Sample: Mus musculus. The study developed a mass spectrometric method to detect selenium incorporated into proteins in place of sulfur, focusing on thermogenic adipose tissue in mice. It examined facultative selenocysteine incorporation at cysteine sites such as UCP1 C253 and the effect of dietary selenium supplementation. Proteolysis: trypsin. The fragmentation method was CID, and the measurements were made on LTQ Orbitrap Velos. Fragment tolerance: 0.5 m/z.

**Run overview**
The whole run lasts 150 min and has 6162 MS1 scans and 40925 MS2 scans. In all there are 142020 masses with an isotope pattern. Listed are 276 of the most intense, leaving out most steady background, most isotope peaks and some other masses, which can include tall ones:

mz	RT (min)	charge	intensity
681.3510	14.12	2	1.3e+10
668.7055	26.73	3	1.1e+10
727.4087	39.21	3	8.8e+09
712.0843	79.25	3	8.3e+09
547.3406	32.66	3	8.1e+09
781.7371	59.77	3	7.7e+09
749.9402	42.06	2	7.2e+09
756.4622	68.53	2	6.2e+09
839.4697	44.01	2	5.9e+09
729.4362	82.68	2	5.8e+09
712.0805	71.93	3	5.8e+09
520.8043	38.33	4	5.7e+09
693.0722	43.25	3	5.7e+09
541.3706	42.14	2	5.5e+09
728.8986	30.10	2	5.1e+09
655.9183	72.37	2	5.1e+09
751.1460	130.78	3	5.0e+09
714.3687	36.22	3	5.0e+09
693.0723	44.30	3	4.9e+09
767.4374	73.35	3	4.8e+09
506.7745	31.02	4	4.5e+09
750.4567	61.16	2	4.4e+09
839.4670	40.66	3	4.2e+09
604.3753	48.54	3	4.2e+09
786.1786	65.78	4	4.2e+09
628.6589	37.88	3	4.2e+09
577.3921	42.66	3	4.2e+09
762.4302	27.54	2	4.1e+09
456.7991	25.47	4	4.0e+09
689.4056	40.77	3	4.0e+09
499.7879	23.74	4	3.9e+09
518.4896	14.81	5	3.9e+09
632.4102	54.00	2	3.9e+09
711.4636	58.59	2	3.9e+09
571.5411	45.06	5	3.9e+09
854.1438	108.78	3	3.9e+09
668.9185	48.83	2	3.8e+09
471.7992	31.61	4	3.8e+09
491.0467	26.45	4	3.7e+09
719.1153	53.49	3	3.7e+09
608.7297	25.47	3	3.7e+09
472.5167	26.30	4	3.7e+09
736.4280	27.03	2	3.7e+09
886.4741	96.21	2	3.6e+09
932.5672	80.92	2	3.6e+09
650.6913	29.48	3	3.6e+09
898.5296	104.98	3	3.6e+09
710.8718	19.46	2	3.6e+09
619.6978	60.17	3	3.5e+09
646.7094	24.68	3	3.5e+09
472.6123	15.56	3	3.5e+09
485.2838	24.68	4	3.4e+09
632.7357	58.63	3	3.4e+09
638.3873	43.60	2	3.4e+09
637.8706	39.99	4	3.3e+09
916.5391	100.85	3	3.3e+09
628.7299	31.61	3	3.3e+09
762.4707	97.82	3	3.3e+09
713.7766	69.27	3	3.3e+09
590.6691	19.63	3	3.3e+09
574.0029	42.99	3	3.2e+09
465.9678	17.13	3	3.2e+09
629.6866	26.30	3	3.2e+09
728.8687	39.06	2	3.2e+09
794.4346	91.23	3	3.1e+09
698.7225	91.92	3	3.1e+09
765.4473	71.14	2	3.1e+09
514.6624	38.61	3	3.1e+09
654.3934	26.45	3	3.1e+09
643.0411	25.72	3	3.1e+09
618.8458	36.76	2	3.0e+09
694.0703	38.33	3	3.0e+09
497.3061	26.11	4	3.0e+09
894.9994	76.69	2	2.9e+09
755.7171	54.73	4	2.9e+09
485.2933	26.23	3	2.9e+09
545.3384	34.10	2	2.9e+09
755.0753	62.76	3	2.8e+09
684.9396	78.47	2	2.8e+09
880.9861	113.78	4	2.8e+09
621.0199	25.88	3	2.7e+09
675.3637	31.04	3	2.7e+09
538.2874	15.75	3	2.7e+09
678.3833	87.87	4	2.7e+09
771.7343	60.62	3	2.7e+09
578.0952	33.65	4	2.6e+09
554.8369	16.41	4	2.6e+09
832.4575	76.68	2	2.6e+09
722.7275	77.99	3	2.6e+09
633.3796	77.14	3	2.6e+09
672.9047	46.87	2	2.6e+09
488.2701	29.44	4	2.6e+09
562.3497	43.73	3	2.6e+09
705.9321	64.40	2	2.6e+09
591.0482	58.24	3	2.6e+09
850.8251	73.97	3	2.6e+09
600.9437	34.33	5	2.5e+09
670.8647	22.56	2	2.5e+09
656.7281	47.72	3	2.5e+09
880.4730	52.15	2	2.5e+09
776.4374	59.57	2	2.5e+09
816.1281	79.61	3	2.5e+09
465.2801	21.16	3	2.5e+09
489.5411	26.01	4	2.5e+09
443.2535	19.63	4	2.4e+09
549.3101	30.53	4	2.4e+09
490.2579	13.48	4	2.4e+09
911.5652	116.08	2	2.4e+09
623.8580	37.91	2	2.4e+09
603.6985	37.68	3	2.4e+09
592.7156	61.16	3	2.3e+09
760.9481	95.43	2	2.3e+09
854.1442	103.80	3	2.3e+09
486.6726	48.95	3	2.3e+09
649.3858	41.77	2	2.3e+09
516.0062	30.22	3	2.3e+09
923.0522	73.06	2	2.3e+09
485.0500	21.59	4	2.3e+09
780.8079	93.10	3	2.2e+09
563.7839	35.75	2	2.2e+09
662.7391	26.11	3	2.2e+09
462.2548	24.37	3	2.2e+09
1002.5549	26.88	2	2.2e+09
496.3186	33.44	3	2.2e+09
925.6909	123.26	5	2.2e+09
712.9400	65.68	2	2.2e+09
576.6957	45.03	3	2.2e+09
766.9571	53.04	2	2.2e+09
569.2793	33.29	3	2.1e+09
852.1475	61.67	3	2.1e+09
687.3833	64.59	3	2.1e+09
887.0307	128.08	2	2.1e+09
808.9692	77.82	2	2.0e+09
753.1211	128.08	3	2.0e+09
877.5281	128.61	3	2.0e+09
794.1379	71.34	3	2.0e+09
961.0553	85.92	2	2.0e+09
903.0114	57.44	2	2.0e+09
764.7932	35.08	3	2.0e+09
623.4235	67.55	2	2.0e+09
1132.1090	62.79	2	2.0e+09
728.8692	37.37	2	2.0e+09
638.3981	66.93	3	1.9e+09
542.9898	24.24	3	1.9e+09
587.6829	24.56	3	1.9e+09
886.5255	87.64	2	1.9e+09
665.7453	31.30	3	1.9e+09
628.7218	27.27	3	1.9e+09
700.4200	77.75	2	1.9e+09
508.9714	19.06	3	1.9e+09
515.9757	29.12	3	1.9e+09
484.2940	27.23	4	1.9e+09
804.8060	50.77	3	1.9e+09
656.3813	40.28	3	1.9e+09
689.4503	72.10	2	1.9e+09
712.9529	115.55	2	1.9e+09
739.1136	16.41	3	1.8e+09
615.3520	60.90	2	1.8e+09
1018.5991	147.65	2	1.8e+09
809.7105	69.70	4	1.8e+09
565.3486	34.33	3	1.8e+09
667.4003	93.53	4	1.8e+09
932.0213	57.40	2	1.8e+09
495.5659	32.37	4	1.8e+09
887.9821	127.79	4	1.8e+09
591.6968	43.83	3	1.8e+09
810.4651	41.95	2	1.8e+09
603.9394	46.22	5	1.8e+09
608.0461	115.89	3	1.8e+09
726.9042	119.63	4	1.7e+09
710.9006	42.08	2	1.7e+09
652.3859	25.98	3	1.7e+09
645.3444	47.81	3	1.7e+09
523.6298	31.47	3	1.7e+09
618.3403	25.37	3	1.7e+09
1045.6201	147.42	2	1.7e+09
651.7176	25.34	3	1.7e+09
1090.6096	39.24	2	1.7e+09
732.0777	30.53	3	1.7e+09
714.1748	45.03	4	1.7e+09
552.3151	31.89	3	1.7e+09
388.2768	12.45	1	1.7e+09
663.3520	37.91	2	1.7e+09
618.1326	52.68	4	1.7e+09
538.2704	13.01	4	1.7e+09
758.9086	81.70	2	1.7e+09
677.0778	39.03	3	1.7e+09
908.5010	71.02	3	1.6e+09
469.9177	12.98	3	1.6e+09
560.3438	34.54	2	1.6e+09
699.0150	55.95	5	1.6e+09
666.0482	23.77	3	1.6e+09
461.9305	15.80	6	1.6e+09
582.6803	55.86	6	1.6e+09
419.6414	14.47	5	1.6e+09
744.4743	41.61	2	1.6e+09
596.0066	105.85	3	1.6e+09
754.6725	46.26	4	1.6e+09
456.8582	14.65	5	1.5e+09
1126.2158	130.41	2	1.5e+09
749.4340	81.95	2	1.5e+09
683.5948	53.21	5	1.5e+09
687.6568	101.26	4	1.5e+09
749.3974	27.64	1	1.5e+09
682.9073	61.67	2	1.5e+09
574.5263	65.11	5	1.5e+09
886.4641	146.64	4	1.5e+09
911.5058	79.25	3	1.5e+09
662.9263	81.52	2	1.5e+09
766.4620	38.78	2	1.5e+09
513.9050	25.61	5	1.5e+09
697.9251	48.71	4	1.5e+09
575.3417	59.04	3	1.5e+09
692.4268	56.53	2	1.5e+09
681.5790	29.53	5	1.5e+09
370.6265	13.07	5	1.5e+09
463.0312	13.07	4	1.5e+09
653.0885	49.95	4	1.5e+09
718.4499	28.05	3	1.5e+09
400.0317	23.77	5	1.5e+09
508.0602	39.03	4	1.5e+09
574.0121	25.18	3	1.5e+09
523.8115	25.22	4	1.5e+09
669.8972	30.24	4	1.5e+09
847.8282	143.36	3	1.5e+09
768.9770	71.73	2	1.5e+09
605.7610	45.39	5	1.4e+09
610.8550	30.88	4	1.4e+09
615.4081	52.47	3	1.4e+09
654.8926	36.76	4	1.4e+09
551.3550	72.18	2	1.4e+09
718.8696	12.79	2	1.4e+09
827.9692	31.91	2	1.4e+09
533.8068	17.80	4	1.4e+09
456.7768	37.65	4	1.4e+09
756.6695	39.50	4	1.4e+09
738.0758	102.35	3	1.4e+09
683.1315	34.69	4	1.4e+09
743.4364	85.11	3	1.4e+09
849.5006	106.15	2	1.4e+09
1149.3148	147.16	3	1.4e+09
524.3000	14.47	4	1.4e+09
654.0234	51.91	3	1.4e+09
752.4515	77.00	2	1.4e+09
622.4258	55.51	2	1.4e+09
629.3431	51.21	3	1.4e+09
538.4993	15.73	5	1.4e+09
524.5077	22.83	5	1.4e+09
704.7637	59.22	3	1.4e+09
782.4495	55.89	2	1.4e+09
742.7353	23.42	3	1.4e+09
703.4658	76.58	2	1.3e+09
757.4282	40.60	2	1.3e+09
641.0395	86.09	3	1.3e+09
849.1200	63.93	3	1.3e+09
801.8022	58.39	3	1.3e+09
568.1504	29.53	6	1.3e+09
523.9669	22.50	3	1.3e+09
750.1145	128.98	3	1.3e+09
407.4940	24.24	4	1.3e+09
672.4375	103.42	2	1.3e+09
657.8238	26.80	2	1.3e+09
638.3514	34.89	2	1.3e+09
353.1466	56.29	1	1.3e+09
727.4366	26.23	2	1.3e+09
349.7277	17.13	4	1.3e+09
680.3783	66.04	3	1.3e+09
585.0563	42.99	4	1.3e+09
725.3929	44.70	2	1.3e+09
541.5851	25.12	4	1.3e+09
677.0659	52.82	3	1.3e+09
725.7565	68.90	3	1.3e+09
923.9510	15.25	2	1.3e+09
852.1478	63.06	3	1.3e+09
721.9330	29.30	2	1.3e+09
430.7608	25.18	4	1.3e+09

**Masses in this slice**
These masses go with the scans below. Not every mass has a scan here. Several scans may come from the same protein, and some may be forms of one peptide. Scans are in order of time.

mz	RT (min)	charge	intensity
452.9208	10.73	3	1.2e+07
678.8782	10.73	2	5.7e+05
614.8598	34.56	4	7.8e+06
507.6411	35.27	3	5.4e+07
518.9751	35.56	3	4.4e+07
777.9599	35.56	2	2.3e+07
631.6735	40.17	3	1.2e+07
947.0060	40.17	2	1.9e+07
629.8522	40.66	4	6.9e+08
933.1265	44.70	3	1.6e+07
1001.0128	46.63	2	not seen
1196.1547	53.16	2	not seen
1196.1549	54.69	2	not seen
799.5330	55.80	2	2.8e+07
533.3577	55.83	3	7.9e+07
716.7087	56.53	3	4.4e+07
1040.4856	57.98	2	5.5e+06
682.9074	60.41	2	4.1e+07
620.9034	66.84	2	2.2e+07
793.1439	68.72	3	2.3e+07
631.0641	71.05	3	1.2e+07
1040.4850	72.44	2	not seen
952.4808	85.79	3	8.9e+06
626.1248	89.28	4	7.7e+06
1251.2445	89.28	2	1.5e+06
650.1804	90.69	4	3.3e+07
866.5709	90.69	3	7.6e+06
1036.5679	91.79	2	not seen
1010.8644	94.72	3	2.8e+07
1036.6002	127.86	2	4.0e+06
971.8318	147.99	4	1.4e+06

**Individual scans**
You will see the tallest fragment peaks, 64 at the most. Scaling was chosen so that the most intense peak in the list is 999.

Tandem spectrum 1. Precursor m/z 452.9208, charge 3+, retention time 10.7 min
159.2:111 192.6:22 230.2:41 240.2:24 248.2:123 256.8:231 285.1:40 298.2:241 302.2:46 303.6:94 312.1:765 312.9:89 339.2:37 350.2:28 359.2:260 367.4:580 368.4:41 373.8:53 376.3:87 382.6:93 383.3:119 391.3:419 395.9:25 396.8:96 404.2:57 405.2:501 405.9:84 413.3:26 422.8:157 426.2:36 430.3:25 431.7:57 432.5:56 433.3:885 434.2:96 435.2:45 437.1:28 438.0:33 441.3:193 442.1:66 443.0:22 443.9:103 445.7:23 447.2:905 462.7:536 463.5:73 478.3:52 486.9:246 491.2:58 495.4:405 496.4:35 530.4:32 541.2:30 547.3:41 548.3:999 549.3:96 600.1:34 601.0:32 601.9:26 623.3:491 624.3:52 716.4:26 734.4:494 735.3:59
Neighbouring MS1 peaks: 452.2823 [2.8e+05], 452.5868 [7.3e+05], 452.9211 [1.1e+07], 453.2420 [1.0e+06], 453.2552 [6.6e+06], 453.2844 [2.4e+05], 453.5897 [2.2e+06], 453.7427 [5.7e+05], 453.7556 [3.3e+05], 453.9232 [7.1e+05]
Peak annotations: 376.3 y1 +K(tmt), 433.3 y2 +G, 548.3 y3 +D, 734.4 y4 +W, 431.7 y5(2+) +Q, 495.4 b2 +(tmt)-HQ, 248.2 b2(2+), 623.3 b3 +Q, 312.1 b3(2+), 405.2 b4(2+) +W, 462.7 b5(2+) +D, 491.2 b6(2+) +G, 422.8 y5-H2O(2+), 486.9 y6-H2O(2+), 478.3 b2-NH3, 339.2 a1, 367.4 b1 or y4(2+), 447.2 p-H2O(3+), 159.2 imm. W, 434.2 y2 isotope, 496.4 b2 isotope, 549.3 y3 isotope, 624.3 b3 isotope, 735.3 y4 isotope
Putative peptide: (tmt)-HQQWDGK(tmt) (confidence 0.99)

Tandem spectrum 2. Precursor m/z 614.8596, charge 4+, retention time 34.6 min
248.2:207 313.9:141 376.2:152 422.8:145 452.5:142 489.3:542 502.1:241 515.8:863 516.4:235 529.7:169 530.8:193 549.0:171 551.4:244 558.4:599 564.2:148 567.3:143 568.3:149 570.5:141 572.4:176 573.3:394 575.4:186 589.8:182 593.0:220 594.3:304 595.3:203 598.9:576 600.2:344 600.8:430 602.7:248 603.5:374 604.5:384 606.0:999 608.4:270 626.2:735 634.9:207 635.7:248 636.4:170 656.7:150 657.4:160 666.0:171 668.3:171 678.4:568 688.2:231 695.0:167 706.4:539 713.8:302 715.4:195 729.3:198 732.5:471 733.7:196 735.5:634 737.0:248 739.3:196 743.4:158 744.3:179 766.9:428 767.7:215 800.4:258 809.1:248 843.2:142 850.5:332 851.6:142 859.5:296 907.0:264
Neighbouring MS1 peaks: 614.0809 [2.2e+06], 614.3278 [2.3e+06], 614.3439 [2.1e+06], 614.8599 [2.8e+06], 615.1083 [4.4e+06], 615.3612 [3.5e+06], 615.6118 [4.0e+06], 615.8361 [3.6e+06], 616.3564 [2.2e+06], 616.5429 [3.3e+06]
Peak annotations: 489.3 y5, 626.2 y6 +H, 313.9 y6(2+), 739.3 y7 +I, 551.4 y10(2+) +NFT, 713.8 y13(2+) +PVE, 850.5 y16(2+) +SSV, 422.8 b4(2+), 515.8 b6(2+) +SV, 678.4 b9(2+) +PVE, 735.5 b10(2+) +N, 809.1 b11(2+) +F, 859.5 b12(2+) +T
Putative peptide: (tmt)-K(tmt)VASSVPVENFTIHGGLSR (confidence 0.99)

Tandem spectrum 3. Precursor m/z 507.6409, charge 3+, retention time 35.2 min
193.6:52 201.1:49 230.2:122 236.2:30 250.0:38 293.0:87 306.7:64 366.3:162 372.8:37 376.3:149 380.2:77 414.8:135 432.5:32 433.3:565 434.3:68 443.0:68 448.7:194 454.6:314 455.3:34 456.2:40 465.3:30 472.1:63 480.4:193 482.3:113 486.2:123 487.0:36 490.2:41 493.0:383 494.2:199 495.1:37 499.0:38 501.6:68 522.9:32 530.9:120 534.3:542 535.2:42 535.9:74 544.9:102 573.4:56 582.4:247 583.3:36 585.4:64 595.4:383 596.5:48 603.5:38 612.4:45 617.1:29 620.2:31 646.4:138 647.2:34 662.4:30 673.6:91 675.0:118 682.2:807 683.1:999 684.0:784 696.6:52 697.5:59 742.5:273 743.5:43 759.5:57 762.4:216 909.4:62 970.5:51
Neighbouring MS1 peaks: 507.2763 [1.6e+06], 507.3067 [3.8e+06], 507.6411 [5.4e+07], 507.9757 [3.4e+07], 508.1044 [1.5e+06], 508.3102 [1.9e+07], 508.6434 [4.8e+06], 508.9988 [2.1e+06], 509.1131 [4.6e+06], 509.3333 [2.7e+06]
Peak annotations: 376.3 y1 +K(tmt), 433.3 y2 +G, 534.3 y3 +T, 762.4 y4 +C(nem), 909.4 y5 +F, 455.3 y5(2+), 612.4 b3 +(tmt)-RLL, 759.5 b4 +F, 380.2 b4(2+), 544.9 b6(2+) +C(nem)T, 573.4 b7(2+) +G, 482.3 b2-NH3, 595.4 b3-NH3, 742.5 b4-NH3, 434.3 y2 isotope, 535.2 y3 isotope, 596.5 b3-NH3 isotope, 743.5 b4-NH3 isotope
Putative peptide: (tmt)-RLLFC(nem)TGK(tmt) (confidence 0.50) / (tmt)-RLIFC(nem)TGK(tmt) (confidence 0.50)
These differ only by I and L, which have the same mass.

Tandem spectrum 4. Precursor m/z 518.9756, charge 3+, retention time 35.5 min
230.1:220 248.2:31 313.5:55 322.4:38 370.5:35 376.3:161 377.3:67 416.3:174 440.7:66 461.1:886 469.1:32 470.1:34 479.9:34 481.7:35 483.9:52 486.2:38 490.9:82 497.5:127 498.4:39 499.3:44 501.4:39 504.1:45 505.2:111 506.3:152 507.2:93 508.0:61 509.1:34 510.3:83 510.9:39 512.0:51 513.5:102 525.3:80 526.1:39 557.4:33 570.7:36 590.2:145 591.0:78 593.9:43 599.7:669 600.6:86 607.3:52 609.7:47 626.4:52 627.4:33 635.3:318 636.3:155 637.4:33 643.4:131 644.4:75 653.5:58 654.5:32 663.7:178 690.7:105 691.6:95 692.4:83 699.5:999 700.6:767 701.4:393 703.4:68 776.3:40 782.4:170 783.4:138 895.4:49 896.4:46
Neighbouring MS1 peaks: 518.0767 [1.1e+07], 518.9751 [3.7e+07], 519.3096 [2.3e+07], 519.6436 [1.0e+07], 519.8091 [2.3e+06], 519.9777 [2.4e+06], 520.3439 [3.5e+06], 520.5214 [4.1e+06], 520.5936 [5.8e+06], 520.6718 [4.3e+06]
Peak annotations: 376.3 y1 +K(tmt), 461.1 y5(2+), 525.3 y6(2+) +E, 506.3 b2 +(tmt)-FE, 635.3 b3 +E, 782.4 b4 +F, 895.4 b5 +L, 643.4 y3-NH3, 607.3 a3, 590.2 y7(2+) or b7(2+), 636.3 b3 isotope
Putative peptide: (tmt)-FEEFLQRK(tmt) (confidence 0.99)

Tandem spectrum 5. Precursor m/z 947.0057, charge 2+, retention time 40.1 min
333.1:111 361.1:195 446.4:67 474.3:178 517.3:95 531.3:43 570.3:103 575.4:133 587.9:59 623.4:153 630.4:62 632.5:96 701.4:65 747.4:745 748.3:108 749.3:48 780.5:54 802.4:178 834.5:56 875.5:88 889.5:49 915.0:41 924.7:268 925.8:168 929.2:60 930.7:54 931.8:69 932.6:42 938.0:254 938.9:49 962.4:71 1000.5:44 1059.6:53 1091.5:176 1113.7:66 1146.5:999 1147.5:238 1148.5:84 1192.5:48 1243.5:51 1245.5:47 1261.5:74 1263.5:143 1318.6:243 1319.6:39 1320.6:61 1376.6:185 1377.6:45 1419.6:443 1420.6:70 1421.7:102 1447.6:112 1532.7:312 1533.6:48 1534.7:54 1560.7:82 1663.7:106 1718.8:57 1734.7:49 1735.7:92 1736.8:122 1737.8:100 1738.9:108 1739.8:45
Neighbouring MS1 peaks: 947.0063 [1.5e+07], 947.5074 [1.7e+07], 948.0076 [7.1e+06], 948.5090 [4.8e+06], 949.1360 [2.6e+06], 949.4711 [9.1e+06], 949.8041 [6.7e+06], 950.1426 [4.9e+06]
Peak annotations: 517.3 y5, 630.4 y6 +I, 701.4 y7 +A, 802.4 y8 +T, 1059.6 y10 +QE, 1146.5 y11 +S, 1261.5 y12 +D, 1318.6 y13 +G, 1419.6 y14 +T, 1532.7 y15 +I, 361.1 b1 +(tmt)-M, 474.3 b2 +I, 575.4 b3 +T, 632.5 b4 +G, 747.4 b5 +D, 834.5 b6 +S, 962.4 b7 +Q, 1091.5 b8 +E, 1192.5 b9 +T, 1263.5 b10 +A, 1376.6 b11 +I, 1447.6 b12 +A, 1560.7 b13 +I, 1718.8 b15 +AS, 1243.5 y12-H2O, 1245.5 b10-H2O, 333.1 y3 or a1, 938.0 p-H2O(2+), 748.3 b5 isotope, 1147.5 y11 isotope, 1319.6 y13 isotope, 1377.6 b11 isotope, 1420.6 y14 isotope, 1533.6 y15 isotope
Putative peptide: (tmt)-MITGDSQETAIAIASR (confidence 0.99)

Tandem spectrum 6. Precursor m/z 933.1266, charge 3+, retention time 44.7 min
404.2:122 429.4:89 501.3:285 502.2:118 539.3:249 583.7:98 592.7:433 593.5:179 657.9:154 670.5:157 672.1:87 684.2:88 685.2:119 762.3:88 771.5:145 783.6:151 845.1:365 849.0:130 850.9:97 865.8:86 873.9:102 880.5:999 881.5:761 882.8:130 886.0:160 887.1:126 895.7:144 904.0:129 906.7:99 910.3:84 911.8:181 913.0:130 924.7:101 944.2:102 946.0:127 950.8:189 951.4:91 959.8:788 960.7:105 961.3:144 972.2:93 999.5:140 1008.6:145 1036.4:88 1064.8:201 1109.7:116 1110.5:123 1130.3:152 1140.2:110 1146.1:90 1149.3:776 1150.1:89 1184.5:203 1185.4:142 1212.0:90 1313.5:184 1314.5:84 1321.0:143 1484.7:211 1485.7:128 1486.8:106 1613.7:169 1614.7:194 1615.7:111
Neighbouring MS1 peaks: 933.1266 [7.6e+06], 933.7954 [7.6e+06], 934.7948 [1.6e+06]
Peak annotations: 539.3 y2 +YK(tmt), 670.5 y3 +M, 783.6 y4 +L, 880.5 y5 +P, 1008.6 y6 +Q, 1109.7 y7 +T, 1484.7 y10 +PMF, 1613.7 y11 +E, 1149.3 y17(2+), 501.3 b2 +(tmt)-RN(deam), 1184.5 b8, 592.7 b8(2+), 1313.5 b9 +E, 771.5 b11(2+) +PM, 845.1 b12(2+) +F, 895.7 b13(2+) +T, 959.8 b14(2+) +Q, 1064.8 b16(2+) +PL, 1130.3 b17(2+) +M, 1212.0 b18(2+) +Y, 762.3 b11-H2O(2+), 502.2 b2 isotope, 1185.4 b8 isotope, 1314.5 b9 isotope, 1485.7 y10 isotope, 1614.7 y11 isotope
Putative peptide: (tmt)-RN(deam)GHNEMDEPMFTQPLMYK(tmt) (confidence 0.75) / (tmt)-RNGHN(deam)EMDEPMFTQPLMYK(tmt) (confidence 0.15)
The doubt is over which residue is modified.

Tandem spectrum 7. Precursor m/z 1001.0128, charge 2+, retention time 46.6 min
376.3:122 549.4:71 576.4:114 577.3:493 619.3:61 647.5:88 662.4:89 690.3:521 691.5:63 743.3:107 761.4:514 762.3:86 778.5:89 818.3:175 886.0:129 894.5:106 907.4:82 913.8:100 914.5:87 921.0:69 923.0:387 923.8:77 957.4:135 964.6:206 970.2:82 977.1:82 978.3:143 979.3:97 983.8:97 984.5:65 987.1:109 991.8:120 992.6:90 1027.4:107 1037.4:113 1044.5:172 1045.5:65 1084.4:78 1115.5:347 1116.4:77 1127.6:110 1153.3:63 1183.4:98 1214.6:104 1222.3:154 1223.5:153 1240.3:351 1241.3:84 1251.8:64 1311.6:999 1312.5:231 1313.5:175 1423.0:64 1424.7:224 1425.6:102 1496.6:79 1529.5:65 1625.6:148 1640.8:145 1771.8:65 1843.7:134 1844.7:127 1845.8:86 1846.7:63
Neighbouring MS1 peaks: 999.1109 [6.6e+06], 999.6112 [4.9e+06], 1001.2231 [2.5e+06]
Peak annotations: 376.3 y1 +K(tmt), 576.4 y3 +AE, 647.5 y4 +A, 778.5 y5 +M, 907.4 y6 +E, 964.6 y7 +G, 1127.6 y8 +Y, 1214.6 y9 +S, 1311.6 y10 +P, 1424.7 y11 +L, 1640.8 y13 +SE, 577.3 b3 +(tmt)-MSE, 690.3 b4 +L, 1037.4 b7 +PSY, 1223.5 b9 +GE, 1496.6 b12 +MAA, 1625.6 b13 +E, 761.4 y5-NH3, 549.4 a3, 662.4 a4, 991.8 p-H2O(2+), 691.5 b4 isotope, 762.3 y5-NH3 isotope, 1312.5 y10 isotope
Putative peptide: (tmt)-MSELPSYGEMAAEK(tmt) (confidence 0.99)

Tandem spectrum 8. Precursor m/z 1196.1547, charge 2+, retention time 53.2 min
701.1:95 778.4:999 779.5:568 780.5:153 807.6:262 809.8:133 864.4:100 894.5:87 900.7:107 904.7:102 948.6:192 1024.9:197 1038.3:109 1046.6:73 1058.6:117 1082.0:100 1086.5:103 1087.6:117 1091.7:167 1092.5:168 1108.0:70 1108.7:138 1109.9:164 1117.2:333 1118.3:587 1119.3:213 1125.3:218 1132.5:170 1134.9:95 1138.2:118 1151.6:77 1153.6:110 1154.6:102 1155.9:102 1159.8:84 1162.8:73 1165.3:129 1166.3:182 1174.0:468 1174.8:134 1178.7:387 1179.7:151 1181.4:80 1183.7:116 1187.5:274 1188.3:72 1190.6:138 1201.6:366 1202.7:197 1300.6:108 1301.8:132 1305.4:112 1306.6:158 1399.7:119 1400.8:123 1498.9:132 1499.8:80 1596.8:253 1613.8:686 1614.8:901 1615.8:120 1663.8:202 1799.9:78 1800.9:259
Peak annotations: 778.4 y5, 1091.7 y8 +VVD, 1190.6 y9 +V, 1305.4 y10 +D, 1799.9 y12 +HK(tmt), 900.7 y12(2+), 1086.5 b5, 1201.6 b6 +D, 1300.6 b7 +V, 1399.7 b8 +V, 1498.9 b9 +V, 1613.8 b10 +D, 807.6 b10(2+), 1183.7 b6-H2O, 1596.8 b10-NH3, 1058.6 a5, 779.5 y5 isotope, 1202.7 b6 isotope, 1400.8 b8 isotope, 1499.8 b9 isotope
Putative peptide: (tmt)-NTFHK(tmt)DVVVDLVC(nem)YR (confidence 0.99)

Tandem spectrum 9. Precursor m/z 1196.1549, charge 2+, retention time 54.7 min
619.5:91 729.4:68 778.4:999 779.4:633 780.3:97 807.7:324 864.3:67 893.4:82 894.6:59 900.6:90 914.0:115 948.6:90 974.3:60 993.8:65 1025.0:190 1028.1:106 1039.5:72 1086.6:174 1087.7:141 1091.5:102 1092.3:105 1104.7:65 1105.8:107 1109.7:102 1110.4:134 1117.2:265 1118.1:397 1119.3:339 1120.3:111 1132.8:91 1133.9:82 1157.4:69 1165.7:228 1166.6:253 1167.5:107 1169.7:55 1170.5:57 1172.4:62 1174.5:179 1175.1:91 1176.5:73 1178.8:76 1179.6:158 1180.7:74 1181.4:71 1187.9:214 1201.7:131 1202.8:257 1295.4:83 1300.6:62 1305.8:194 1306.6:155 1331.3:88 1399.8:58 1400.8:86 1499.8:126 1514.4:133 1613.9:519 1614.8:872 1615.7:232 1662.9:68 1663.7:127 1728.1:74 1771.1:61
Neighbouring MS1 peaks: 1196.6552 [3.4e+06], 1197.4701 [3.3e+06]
Same precursor as scan 8, but 2 min later. The peaks in common include that scan's b6, b7, b8, b10, b10(2+), y5, y8 and y12(2+).
Peak annotations: 778.4 y5, 893.4 y6 +D, 1091.5 y8 +VV, 1662.9 y11 +K(tmt)DV, 900.6 y12(2+) +H, 1025.0 y14(2+) +TF, 729.4 b4, 1086.6 b5 +K(tmt), 1201.7 b6 +D, 1300.6 b7 +V, 1399.8 b8 +V, 1613.9 b10 +VD, 807.7 b10(2+), 779.4 y5 isotope, 1087.7 b5 isotope
Putative peptide: (tmt)-NTFHK(tmt)DVVVDLVC(nem)YR (confidence 0.99)

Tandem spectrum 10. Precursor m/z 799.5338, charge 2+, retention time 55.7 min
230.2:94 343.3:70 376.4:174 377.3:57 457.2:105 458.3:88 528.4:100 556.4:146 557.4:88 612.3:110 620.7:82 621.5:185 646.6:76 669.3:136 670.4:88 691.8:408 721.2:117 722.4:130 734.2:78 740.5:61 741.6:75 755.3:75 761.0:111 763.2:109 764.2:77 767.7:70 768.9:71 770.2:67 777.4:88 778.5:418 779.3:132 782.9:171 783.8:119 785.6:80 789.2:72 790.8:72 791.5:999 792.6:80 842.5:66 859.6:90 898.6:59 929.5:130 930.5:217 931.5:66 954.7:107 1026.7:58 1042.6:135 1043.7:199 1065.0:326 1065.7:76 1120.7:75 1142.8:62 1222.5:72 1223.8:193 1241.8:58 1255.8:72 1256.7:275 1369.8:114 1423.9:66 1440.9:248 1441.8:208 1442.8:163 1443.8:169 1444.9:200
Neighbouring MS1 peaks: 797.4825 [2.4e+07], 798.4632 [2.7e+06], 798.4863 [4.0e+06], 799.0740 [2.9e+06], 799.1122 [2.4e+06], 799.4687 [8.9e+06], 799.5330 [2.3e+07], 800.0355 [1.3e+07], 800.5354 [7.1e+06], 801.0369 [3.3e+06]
Peak annotations: 376.4 y1 +K(tmt), 929.5 y6, 1042.6 y7 +L, 1255.8 y9 +NV, 343.3 b1 +(tmt)-L, 457.2 b2 +N, 556.4 b3 +V, 669.3 b4 +L, 740.5 b5 +A, 1222.5 b9, 722.4 b5-H2O, 528.4 a3, 377.3 y1 isotope
Putative peptide: (tmt)-LNVLANVIRK(tmt) (confidence 0.90)

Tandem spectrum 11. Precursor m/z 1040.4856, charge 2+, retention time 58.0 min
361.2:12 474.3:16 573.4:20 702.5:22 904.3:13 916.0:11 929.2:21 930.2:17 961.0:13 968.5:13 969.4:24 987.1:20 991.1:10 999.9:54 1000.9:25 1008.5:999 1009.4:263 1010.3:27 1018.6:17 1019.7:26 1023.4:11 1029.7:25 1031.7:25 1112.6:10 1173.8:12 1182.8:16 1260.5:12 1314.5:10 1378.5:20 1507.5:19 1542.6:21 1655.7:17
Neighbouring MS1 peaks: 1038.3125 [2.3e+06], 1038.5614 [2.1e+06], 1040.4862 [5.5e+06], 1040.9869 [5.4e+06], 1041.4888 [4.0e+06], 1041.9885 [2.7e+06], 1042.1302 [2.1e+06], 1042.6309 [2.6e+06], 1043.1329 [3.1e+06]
Peak annotations: 361.2 b1 +(tmt)-M, 474.3 b2 +I, 573.4 b3 +V, 702.5 b4 +E, 1029.7 b6 +C(nem)V, 1031.7 p-H2O(2+)
Putative peptide: (tmt)-MIVEC(nem)VM(ox)NNATC(nem)TR (confidence 0.90)

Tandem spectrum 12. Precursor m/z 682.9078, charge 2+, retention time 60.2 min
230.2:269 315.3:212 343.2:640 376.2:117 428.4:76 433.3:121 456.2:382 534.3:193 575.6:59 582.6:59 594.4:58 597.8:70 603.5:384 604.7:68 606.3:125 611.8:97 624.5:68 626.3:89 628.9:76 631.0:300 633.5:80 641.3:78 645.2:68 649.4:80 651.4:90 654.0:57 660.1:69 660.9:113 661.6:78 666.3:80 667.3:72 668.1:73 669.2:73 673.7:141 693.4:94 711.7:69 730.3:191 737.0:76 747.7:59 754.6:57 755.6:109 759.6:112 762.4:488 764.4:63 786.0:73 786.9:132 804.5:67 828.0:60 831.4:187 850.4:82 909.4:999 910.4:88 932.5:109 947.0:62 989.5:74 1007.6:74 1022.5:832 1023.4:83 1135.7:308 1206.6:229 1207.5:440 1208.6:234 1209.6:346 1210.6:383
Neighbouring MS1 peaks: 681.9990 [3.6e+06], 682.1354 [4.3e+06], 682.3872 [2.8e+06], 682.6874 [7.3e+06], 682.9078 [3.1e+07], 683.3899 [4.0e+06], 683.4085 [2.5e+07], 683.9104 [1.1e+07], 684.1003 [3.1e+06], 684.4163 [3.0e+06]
Peak annotations: 376.2 y1 +K(tmt), 433.3 y2 +G, 534.3 y3 +T, 762.4 y4 +C(nem), 909.4 y5 +F, 1022.5 y6 +L, 343.2 b1 +(tmt)-L, 456.2 b2 +L, 603.5 b3 +F, 831.4 b4 +C(nem), 932.5 b5 +T, 989.5 b6 +G, 315.3 a1, 428.4 a2, 673.7 p-H2O(2+), 604.7 b3 isotope, 910.4 y5 isotope, 1023.4 y6 isotope
Putative peptide: (tmt)-LLFC(nem)TGK(tmt) (confidence 0.50) / (tmt)-LIFC(nem)TGK(tmt) (confidence 0.50)
These differ only by I and L, which have the same mass.

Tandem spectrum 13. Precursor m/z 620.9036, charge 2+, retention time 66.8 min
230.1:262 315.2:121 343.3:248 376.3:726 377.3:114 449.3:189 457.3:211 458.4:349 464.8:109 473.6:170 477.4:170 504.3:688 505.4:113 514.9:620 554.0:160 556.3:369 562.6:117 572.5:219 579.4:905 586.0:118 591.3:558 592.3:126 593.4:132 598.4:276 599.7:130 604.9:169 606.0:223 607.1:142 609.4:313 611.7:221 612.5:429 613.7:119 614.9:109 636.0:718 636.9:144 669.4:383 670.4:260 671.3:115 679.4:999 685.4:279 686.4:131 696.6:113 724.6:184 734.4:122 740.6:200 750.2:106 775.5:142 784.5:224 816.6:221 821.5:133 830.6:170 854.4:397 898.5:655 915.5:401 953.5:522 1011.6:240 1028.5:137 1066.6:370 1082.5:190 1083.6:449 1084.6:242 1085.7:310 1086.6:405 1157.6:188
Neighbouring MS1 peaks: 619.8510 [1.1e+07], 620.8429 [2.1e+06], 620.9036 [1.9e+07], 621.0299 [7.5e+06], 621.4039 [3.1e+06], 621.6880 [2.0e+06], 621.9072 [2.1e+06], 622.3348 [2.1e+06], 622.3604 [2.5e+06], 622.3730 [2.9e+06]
Compared with scan 10, this peptide measures about 357.26 Da lighter. Recurring here: scan 10's b2, b3, b4 and b5. Shifted by that mass: that scan's y7 to 685.4 (y6 here), y9 to 898.5 (y8 here).
Peak annotations: 685.4 y6, 784.5 y7 +V, 898.5 y8 +N, 457.3 b2 +(tmt)-LN, 556.3 b3 +V, 669.4 b4 +L, 740.6 b5 +A, 854.4 b6 +N, 953.5 b7 +V, 1066.6 b8 +I, 315.2 a1, 343.3 b1 or y6(2+), 686.4 y6 isotope
Putative peptide: (tmt)-LNVLANVIR (confidence 0.99)

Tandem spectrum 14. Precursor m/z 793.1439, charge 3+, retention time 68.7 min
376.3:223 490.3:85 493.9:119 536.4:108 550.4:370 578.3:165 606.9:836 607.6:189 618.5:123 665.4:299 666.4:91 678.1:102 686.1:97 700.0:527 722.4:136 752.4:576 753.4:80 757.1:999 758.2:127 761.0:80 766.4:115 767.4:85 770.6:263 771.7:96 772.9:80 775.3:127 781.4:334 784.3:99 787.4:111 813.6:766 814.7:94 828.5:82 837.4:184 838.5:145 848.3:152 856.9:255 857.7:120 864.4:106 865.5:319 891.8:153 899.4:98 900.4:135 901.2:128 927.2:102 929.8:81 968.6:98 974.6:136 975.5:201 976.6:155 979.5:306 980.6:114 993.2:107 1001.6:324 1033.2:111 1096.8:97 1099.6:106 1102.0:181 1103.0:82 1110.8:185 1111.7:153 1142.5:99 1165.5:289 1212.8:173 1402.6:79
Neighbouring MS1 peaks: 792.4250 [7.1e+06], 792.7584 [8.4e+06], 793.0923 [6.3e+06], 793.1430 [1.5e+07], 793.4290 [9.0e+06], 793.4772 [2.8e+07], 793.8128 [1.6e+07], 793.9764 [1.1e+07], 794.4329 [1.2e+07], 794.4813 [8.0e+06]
Peak annotations: 376.3 y1 +K(tmt), 578.3 y3 +SD, 665.4 y4 +S, 752.4 y5 +S, 865.5 y6 +L, 979.5 y7 +N, 490.3 y7(2+), 1165.5 y8 +W, 775.3 y12(2+), 828.5 b3 +(tmt)-K(tmt)QI, 493.9 b5(2+) +TG, 1099.6 b6 +L, 550.4 b6(2+), 1212.8 b7 +L, 606.9 b7(2+), 700.0 b8(2+) +W, 757.1 b9(2+) +N, 813.6 b10(2+) +L, 856.9 b11(2+) +S, 900.4 b12(2+) +S, 1001.6 b14(2+) +SD, 968.6 b5-H2O, 787.4 p-H2O(3+), 666.4 y4 isotope, 753.4 y5 isotope, 980.6 y7 isotope
Putative peptide: (tmt)-K(tmt)QITGLLWNLSSSDK(tmt) (confidence 0.99)

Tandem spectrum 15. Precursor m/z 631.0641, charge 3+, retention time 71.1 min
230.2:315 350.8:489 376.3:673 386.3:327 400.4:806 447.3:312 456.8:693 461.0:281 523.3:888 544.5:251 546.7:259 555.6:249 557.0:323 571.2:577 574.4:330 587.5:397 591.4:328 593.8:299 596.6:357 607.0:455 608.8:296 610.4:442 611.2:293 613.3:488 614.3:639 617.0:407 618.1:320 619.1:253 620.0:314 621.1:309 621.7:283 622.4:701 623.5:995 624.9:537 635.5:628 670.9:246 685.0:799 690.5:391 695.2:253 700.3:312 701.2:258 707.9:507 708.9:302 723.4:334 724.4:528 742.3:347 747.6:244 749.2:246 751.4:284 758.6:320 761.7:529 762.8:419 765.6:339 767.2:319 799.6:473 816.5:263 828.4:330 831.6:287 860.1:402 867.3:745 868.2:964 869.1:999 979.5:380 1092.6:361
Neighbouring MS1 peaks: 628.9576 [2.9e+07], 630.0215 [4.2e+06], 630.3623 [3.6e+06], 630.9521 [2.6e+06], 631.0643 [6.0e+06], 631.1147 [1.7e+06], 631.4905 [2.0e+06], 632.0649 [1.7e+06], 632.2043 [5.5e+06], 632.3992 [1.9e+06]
Peak annotations: 376.3 y1 +K(tmt), 523.3 y2 +F, 622.4 y3 +V, 751.4 y4 +E, 979.5 y5 +C(nem), 1092.6 y6 +L, 546.7 y6(2+), 596.6 y7(2+) +V, 587.5 b1 +(tmt)-K(tmt), 350.8 b2(2+) +L, 799.6 b3 +V, 400.4 b3(2+), 456.8 b4(2+) +L, 571.2 b5(2+) +C(nem), 635.5 b6(2+) +E, 685.0 b7(2+) +V, 758.6 b8(2+) +F
Putative peptide: (tmt)-K(tmt)LVLC(nem)EVFK(tmt) (confidence 0.99)

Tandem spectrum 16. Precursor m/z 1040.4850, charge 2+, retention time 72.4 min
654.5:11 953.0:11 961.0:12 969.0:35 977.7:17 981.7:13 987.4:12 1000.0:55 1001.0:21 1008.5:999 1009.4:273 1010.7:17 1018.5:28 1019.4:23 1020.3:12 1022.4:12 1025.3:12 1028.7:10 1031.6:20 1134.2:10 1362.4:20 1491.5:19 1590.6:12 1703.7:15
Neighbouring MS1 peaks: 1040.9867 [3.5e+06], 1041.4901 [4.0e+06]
Peak annotations: 1018.5 y8-NH3, 1019.4 y8-NH3 isotope
Putative peptide: (tmt)-M(ox)IVEC(nem)VMNNATC(nem)TR (confidence 0.90)

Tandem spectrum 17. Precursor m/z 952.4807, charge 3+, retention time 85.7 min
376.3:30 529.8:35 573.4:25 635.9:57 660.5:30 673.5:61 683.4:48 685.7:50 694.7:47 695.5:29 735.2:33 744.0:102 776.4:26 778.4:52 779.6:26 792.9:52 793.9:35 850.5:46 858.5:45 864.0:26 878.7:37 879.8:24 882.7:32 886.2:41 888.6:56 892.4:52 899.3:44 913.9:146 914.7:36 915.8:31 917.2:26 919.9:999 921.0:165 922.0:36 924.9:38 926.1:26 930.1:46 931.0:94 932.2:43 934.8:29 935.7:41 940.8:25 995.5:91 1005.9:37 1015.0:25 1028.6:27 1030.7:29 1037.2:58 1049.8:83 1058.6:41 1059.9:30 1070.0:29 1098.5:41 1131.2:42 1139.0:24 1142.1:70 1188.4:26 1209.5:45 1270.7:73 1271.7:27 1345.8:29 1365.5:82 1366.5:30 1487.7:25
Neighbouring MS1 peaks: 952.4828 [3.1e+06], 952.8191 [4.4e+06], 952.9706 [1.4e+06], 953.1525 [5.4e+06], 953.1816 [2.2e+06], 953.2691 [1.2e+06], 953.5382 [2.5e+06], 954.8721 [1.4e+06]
Peak annotations: 376.3 y1 +K(tmt), 660.5 y3 +FH, 888.6 y5 +LD, 1058.6 y7 +GI, 1270.7 y9 +PD, 930.1 y14(2+), 744.0 b11(2+), 1098.5 b18(2+), 694.7 b11-H3PO4(2+), 1487.7 b12-H3PO4, 792.9 b13-H3PO4(2+), 850.5 b14-H3PO4(2+), 935.7 b16-H3PO4(2+), 1049.8 b18-H3PO4(2+), 919.9 p-H3PO4(3+), 1271.7 y9 isotope
Putative peptide: (tmt)-RGGS(ph)DTNLNFDVPDGILDFHK(tmt) (confidence 0.35) / (tmt)-RGGSDT(ph)NLNFDVPDGILDFHK(tmt) (confidence 0.05) / anything else (confidence 0.60)
The doubt is over which residue is modified.

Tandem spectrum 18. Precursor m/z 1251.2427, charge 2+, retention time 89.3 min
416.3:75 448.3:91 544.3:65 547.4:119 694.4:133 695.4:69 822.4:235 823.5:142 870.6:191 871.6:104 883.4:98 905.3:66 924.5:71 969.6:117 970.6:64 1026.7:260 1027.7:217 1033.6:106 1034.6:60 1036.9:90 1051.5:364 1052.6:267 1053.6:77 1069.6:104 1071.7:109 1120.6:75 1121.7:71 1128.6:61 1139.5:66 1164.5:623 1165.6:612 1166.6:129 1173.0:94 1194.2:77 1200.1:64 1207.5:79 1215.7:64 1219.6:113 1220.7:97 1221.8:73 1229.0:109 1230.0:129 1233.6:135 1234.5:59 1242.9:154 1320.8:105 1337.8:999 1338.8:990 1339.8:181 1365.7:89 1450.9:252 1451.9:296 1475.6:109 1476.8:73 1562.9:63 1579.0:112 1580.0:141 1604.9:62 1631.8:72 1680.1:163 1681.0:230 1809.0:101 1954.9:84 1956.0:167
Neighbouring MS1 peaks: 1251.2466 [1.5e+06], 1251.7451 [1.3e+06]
Peak annotations: 870.6 y6, 969.6 y7 +V, 1026.7 y8 +G, 1337.8 y11 +PTL, 1450.9 y12 +L, 1579.0 y13 +Q, 1680.1 y14 +T, 448.3 b2 +(tmt)-MS, 547.4 b3 +V, 694.4 b4 +F, 822.4 b5 +Q, 1051.5 b7 +TQ, 1164.5 b8 +L, 1631.8 b13, 1320.8 y11-NH3, 1033.6 b7-H2O, 695.4 b4 isotope, 823.5 b5 isotope, 871.6 y6 isotope, 970.6 y7 isotope, 1052.6 b7 isotope, 1338.8 y11 isotope
Putative peptide: (tmt)-MSVFQTQLPTLGVGALK(tmt)PR (confidence 0.99)

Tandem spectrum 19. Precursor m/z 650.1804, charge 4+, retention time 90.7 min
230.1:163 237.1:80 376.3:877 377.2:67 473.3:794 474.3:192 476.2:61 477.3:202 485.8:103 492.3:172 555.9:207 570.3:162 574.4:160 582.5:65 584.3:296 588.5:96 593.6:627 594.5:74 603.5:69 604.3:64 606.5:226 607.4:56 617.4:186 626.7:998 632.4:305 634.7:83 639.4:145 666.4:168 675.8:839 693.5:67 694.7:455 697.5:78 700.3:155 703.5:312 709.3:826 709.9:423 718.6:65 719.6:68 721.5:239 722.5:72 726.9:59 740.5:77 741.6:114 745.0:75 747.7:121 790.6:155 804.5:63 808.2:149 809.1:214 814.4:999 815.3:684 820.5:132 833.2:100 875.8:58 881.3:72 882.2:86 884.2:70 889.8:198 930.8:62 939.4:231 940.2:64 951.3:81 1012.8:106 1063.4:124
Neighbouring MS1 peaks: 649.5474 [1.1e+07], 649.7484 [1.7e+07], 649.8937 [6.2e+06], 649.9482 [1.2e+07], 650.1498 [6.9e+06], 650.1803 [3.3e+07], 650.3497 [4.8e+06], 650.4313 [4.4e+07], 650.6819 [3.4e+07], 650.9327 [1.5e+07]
Peak annotations: 376.3 y1 +K(tmt), 473.3 y2 +P, 237.1 y2(2+), 574.4 y3 +T, 721.5 y4 +F, 820.5 y5 +V, 951.3 y12(2+), 634.7 y12(3+), 709.9 y14(3+) +LL, 747.7 y15(3+) +I, 584.3 b3 +(tmt)-QIL, 697.5 b4 +L, 485.8 b8(3+), 833.2 b10(2+) +PL, 555.9 b10(3+), 889.8 b11(2+) +I, 593.6 b11(3+), 939.4 b12(2+) +V, 626.7 b12(3+), 1012.8 b13(2+) +F, 675.8 b13(3+), 1063.4 b14(2+) +T, 709.3 b14(3+), 741.6 b15(3+) or y15-H2O(3+), 377.2 y1 isotope, 474.3 y2 isotope, 722.5 y4 isotope
Putative peptide: (tmt)-QILLPFRK(tmt)PLIVFTPK(tmt) (confidence 0.99)

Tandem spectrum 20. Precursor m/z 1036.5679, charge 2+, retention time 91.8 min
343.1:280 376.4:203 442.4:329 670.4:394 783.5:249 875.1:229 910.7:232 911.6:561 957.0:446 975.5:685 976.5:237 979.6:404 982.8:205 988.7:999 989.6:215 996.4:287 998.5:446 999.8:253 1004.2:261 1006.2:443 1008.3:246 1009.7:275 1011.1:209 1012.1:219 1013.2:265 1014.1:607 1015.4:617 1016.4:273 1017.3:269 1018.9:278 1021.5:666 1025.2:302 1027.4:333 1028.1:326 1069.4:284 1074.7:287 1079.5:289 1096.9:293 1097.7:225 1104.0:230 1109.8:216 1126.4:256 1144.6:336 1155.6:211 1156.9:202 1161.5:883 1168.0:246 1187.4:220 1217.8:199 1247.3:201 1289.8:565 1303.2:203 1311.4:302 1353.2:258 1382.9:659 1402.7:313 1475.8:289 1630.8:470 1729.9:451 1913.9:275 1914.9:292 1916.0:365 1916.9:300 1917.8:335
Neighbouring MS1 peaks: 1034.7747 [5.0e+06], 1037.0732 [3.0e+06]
Peak annotations: 376.4 y1 +K(tmt), 975.5 y6, 1074.7 y7 +V, 1161.5 y8 +S, 1289.8 y9 +Q, 1402.7 y10 +L, 1630.8 y11 +C(nem), 1729.9 y12 +V, 442.4 b2 +(tmt)-LV, 670.4 b3 +C(nem), 783.5 b4 +L, 911.6 b5 +Q, 998.5 b6 +S, 1144.6 y8-NH3, 1079.5 b7-H2O, 1027.4 p-H2O(2+), 976.5 y6 isotope
Putative peptide: (tmt)-LVC(nem)LQSVC(nem)NSGLK(tmt) (confidence 0.99)

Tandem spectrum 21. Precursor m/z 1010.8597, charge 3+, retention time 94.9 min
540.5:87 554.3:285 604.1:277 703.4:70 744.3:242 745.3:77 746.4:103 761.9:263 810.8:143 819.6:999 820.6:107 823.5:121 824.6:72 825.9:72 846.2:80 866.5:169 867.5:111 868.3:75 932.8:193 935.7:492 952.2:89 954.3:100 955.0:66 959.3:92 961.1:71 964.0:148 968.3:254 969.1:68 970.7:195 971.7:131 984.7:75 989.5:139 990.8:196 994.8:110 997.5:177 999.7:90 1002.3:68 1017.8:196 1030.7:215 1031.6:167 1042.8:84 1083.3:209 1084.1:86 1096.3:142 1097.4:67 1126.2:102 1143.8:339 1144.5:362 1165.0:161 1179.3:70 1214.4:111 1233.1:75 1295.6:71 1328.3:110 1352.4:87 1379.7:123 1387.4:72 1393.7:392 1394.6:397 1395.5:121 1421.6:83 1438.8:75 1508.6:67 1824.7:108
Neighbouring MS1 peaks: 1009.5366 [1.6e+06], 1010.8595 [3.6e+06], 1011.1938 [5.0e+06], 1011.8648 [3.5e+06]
Peak annotations: 703.4 y3 +VC(nem)K(tmt), 866.5 y4 +Y, 997.5 y5 +M, 1393.7 y9, 1508.6 y10 +D, 1824.7 y13 +NSD, 823.5 b6, 970.7 b7 +F, 554.3 b8(2+) +H, 761.9 b12(2+), 819.6 b13(2+) +D, 932.8 b15(2+) +PE, 968.3 b16(2+) +A, 1017.8 b17(2+) +V, 1083.3 b18(2+) +M, 1165.0 b19(2+) +Y, 1214.4 b20(2+) +V, 1328.3 b21(2+) +C(nem), 604.1 y2 or b9(2+), 1096.3 y6 or y16-NH3(2+), 824.6 b6 isotope, 867.5 y4 isotope, 971.7 b7 isotope, 1394.6 y9 isotope
Putative peptide: (tmt)-VVNAPIFHVNSDDPEAVMYVC(nem)K(tmt) (confidence 0.99)

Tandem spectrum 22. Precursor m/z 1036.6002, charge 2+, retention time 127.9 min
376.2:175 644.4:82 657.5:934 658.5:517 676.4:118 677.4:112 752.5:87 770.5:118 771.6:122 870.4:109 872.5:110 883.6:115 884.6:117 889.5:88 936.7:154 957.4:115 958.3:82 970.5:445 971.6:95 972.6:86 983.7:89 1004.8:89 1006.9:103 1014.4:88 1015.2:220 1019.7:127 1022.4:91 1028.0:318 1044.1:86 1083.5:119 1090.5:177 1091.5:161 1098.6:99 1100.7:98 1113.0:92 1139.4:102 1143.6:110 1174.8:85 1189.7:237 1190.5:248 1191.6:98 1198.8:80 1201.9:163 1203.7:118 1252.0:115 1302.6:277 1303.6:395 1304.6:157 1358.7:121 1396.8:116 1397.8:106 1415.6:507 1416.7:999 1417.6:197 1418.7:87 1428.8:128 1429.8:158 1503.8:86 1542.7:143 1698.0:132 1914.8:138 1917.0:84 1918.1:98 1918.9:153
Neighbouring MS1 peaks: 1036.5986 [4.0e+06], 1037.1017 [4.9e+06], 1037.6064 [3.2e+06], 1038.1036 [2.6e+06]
Peak annotations: 376.2 y1 +K(tmt), 657.5 y4 +PAL, 770.5 y5 +I, 883.6 y6 +L, 1396.8 y10, 676.4 b4, 1090.5 b7 +GC(nem)E, 1189.7 b8 +V, 1302.6 b9 +L, 1415.6 b10 +I, 752.5 y5-H2O, 1028.0 p-H2O(2+), 658.5 y4 isotope, 1397.8 y10 isotope
Putative peptide: (tmt)-FGLEGC(nem)EVLIPALK(tmt) (confidence 0.90)

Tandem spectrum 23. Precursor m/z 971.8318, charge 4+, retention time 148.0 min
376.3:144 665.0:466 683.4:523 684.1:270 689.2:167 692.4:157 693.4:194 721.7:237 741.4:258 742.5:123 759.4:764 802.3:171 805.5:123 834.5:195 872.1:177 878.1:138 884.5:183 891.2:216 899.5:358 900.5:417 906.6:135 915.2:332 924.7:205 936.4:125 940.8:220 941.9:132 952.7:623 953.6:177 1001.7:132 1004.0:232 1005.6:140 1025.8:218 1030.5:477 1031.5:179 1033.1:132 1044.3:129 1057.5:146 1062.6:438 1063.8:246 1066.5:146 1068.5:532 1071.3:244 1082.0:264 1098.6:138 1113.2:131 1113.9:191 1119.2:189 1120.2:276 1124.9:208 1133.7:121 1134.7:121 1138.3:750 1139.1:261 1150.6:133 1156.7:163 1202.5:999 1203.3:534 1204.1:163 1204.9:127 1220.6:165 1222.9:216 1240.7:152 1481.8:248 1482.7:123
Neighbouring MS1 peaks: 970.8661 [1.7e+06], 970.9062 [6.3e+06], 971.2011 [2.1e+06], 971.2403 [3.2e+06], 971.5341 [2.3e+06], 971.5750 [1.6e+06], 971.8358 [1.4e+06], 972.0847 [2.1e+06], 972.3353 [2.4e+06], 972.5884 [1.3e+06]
Peak annotations: 689.2 y6, 802.3 y7 +I, 899.5 y8 +P, 1030.5 y9 +M, 1481.8 y14, 805.5 y15(2+) +Q, 1004.0 y19(2+), 692.4 b8(2+), 1082.0 b16(2+), 1138.3 b17(2+) +I, 741.4 y14(2+) or b9(2+), 1202.5 b18(2+) or y23(2+), 1031.5 y9 isotope, 1482.7 y14 isotope
Putative peptide: (tmt)-VFPPNLEK(tmt)PTLAIIGLIQPLGAIMPISELQGR (confidence 0.90)

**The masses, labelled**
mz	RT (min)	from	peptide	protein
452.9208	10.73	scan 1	(tmt)-HQQWDGK(tmt)	Fabp5
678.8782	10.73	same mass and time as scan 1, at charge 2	(tmt)-HQQWDGK(tmt)	Fabp5
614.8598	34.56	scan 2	(tmt)-K(tmt)VASSVPVENFTIHGGLSR	Ogdh
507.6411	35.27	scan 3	(tmt)-RLLFC(nem)TGK(tmt) (I or L uncertain)	Ogdh
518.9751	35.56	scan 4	(tmt)-FEEFLQRK(tmt)	Ogdh
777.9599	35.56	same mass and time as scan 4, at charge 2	(tmt)-FEEFLQRK(tmt)	Ogdh
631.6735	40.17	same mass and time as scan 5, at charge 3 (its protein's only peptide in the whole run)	(tmt)-MITGDSQETAIAIASR	Atp2c1 (rests on one peptide)
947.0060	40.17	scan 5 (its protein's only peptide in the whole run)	(tmt)-MITGDSQETAIAIASR	Atp2c1 (rests on one peptide)
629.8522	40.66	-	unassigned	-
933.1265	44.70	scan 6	(tmt)-RN(deam)GHNEMDEPMFTQPLMYK(tmt) (site uncertain)	Ogdh
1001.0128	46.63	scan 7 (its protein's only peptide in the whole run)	(tmt)-MSELPSYGEMAAEK(tmt)	Ehbp1 (rests on one peptide)
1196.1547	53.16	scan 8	(tmt)-NTFHK(tmt)DVVVDLVC(nem)YR	Ogdh
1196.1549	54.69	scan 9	(tmt)-NTFHK(tmt)DVVVDLVC(nem)YR	Ogdh
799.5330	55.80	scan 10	(tmt)-LNVLANVIRK(tmt)	Ogdh
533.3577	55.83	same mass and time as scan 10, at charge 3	(tmt)-LNVLANVIRK(tmt)	Ogdh
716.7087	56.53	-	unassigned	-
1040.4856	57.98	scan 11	(tmt)-MIVEC(nem)VM(ox)NNATC(nem)TR	Fabp5
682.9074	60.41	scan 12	(tmt)-LLFC(nem)TGK(tmt) (I or L uncertain)	Ogdh
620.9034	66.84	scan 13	(tmt)-LNVLANVIR	Ogdh
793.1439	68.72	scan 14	(tmt)-K(tmt)QITGLLWNLSSSDK(tmt)	Pkp2
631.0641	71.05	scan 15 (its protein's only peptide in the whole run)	(tmt)-K(tmt)LVLC(nem)EVFK(tmt)	Glul (rests on one peptide)
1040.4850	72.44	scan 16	(tmt)-M(ox)IVEC(nem)VMNNATC(nem)TR	Fabp5
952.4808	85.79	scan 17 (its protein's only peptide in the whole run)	(tmt)-RGGS(ph)DTNLNFDVPDGILDFHK(tmt) (only a guess)	Tmcc3, if the peptide is right (rests on one peptide)
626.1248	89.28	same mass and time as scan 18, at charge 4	(tmt)-MSVFQTQLPTLGVGALK(tmt)PR	Sec24a
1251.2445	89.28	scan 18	(tmt)-MSVFQTQLPTLGVGALK(tmt)PR	Sec24a
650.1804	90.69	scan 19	(tmt)-QILLPFRK(tmt)PLIVFTPK(tmt)	Ogdh
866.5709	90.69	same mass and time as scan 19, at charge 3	(tmt)-QILLPFRK(tmt)PLIVFTPK(tmt)	Ogdh
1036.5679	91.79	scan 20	(tmt)-LVC(nem)LQSVC(nem)NSGLK(tmt)	Vps33a
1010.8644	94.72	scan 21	(tmt)-VVNAPIFHVNSDDPEAVMYVC(nem)K(tmt)	Ogdh
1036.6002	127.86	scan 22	(tmt)-FGLEGC(nem)EVLIPALK(tmt)	Ogdh
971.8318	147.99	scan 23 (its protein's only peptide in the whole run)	(tmt)-VFPPNLEK(tmt)PTLAIIGLIQPLGAIMPISELQGR	Fmo5 (rests on one peptide)

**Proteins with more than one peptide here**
- Scans 1, 11 and 16: 2 peptides of Fatty acid-binding protein 5 (Fabp5, Q05816). These scans cover residues 97-103 and 116-129 of its 135 residues.
- Scans 2, 3, 4, 6, 8, 9, 10, 12, 13, 19, 21 and 22: 11 peptides of 2-oxoglutarate dehydrogenase complex component E1 (Ogdh, Q60597). These scans cover residues 264-271, 278-291, 315-324, 467-488, 495-528, 619-637, 845-860 and 900-907 of its 1023 residues.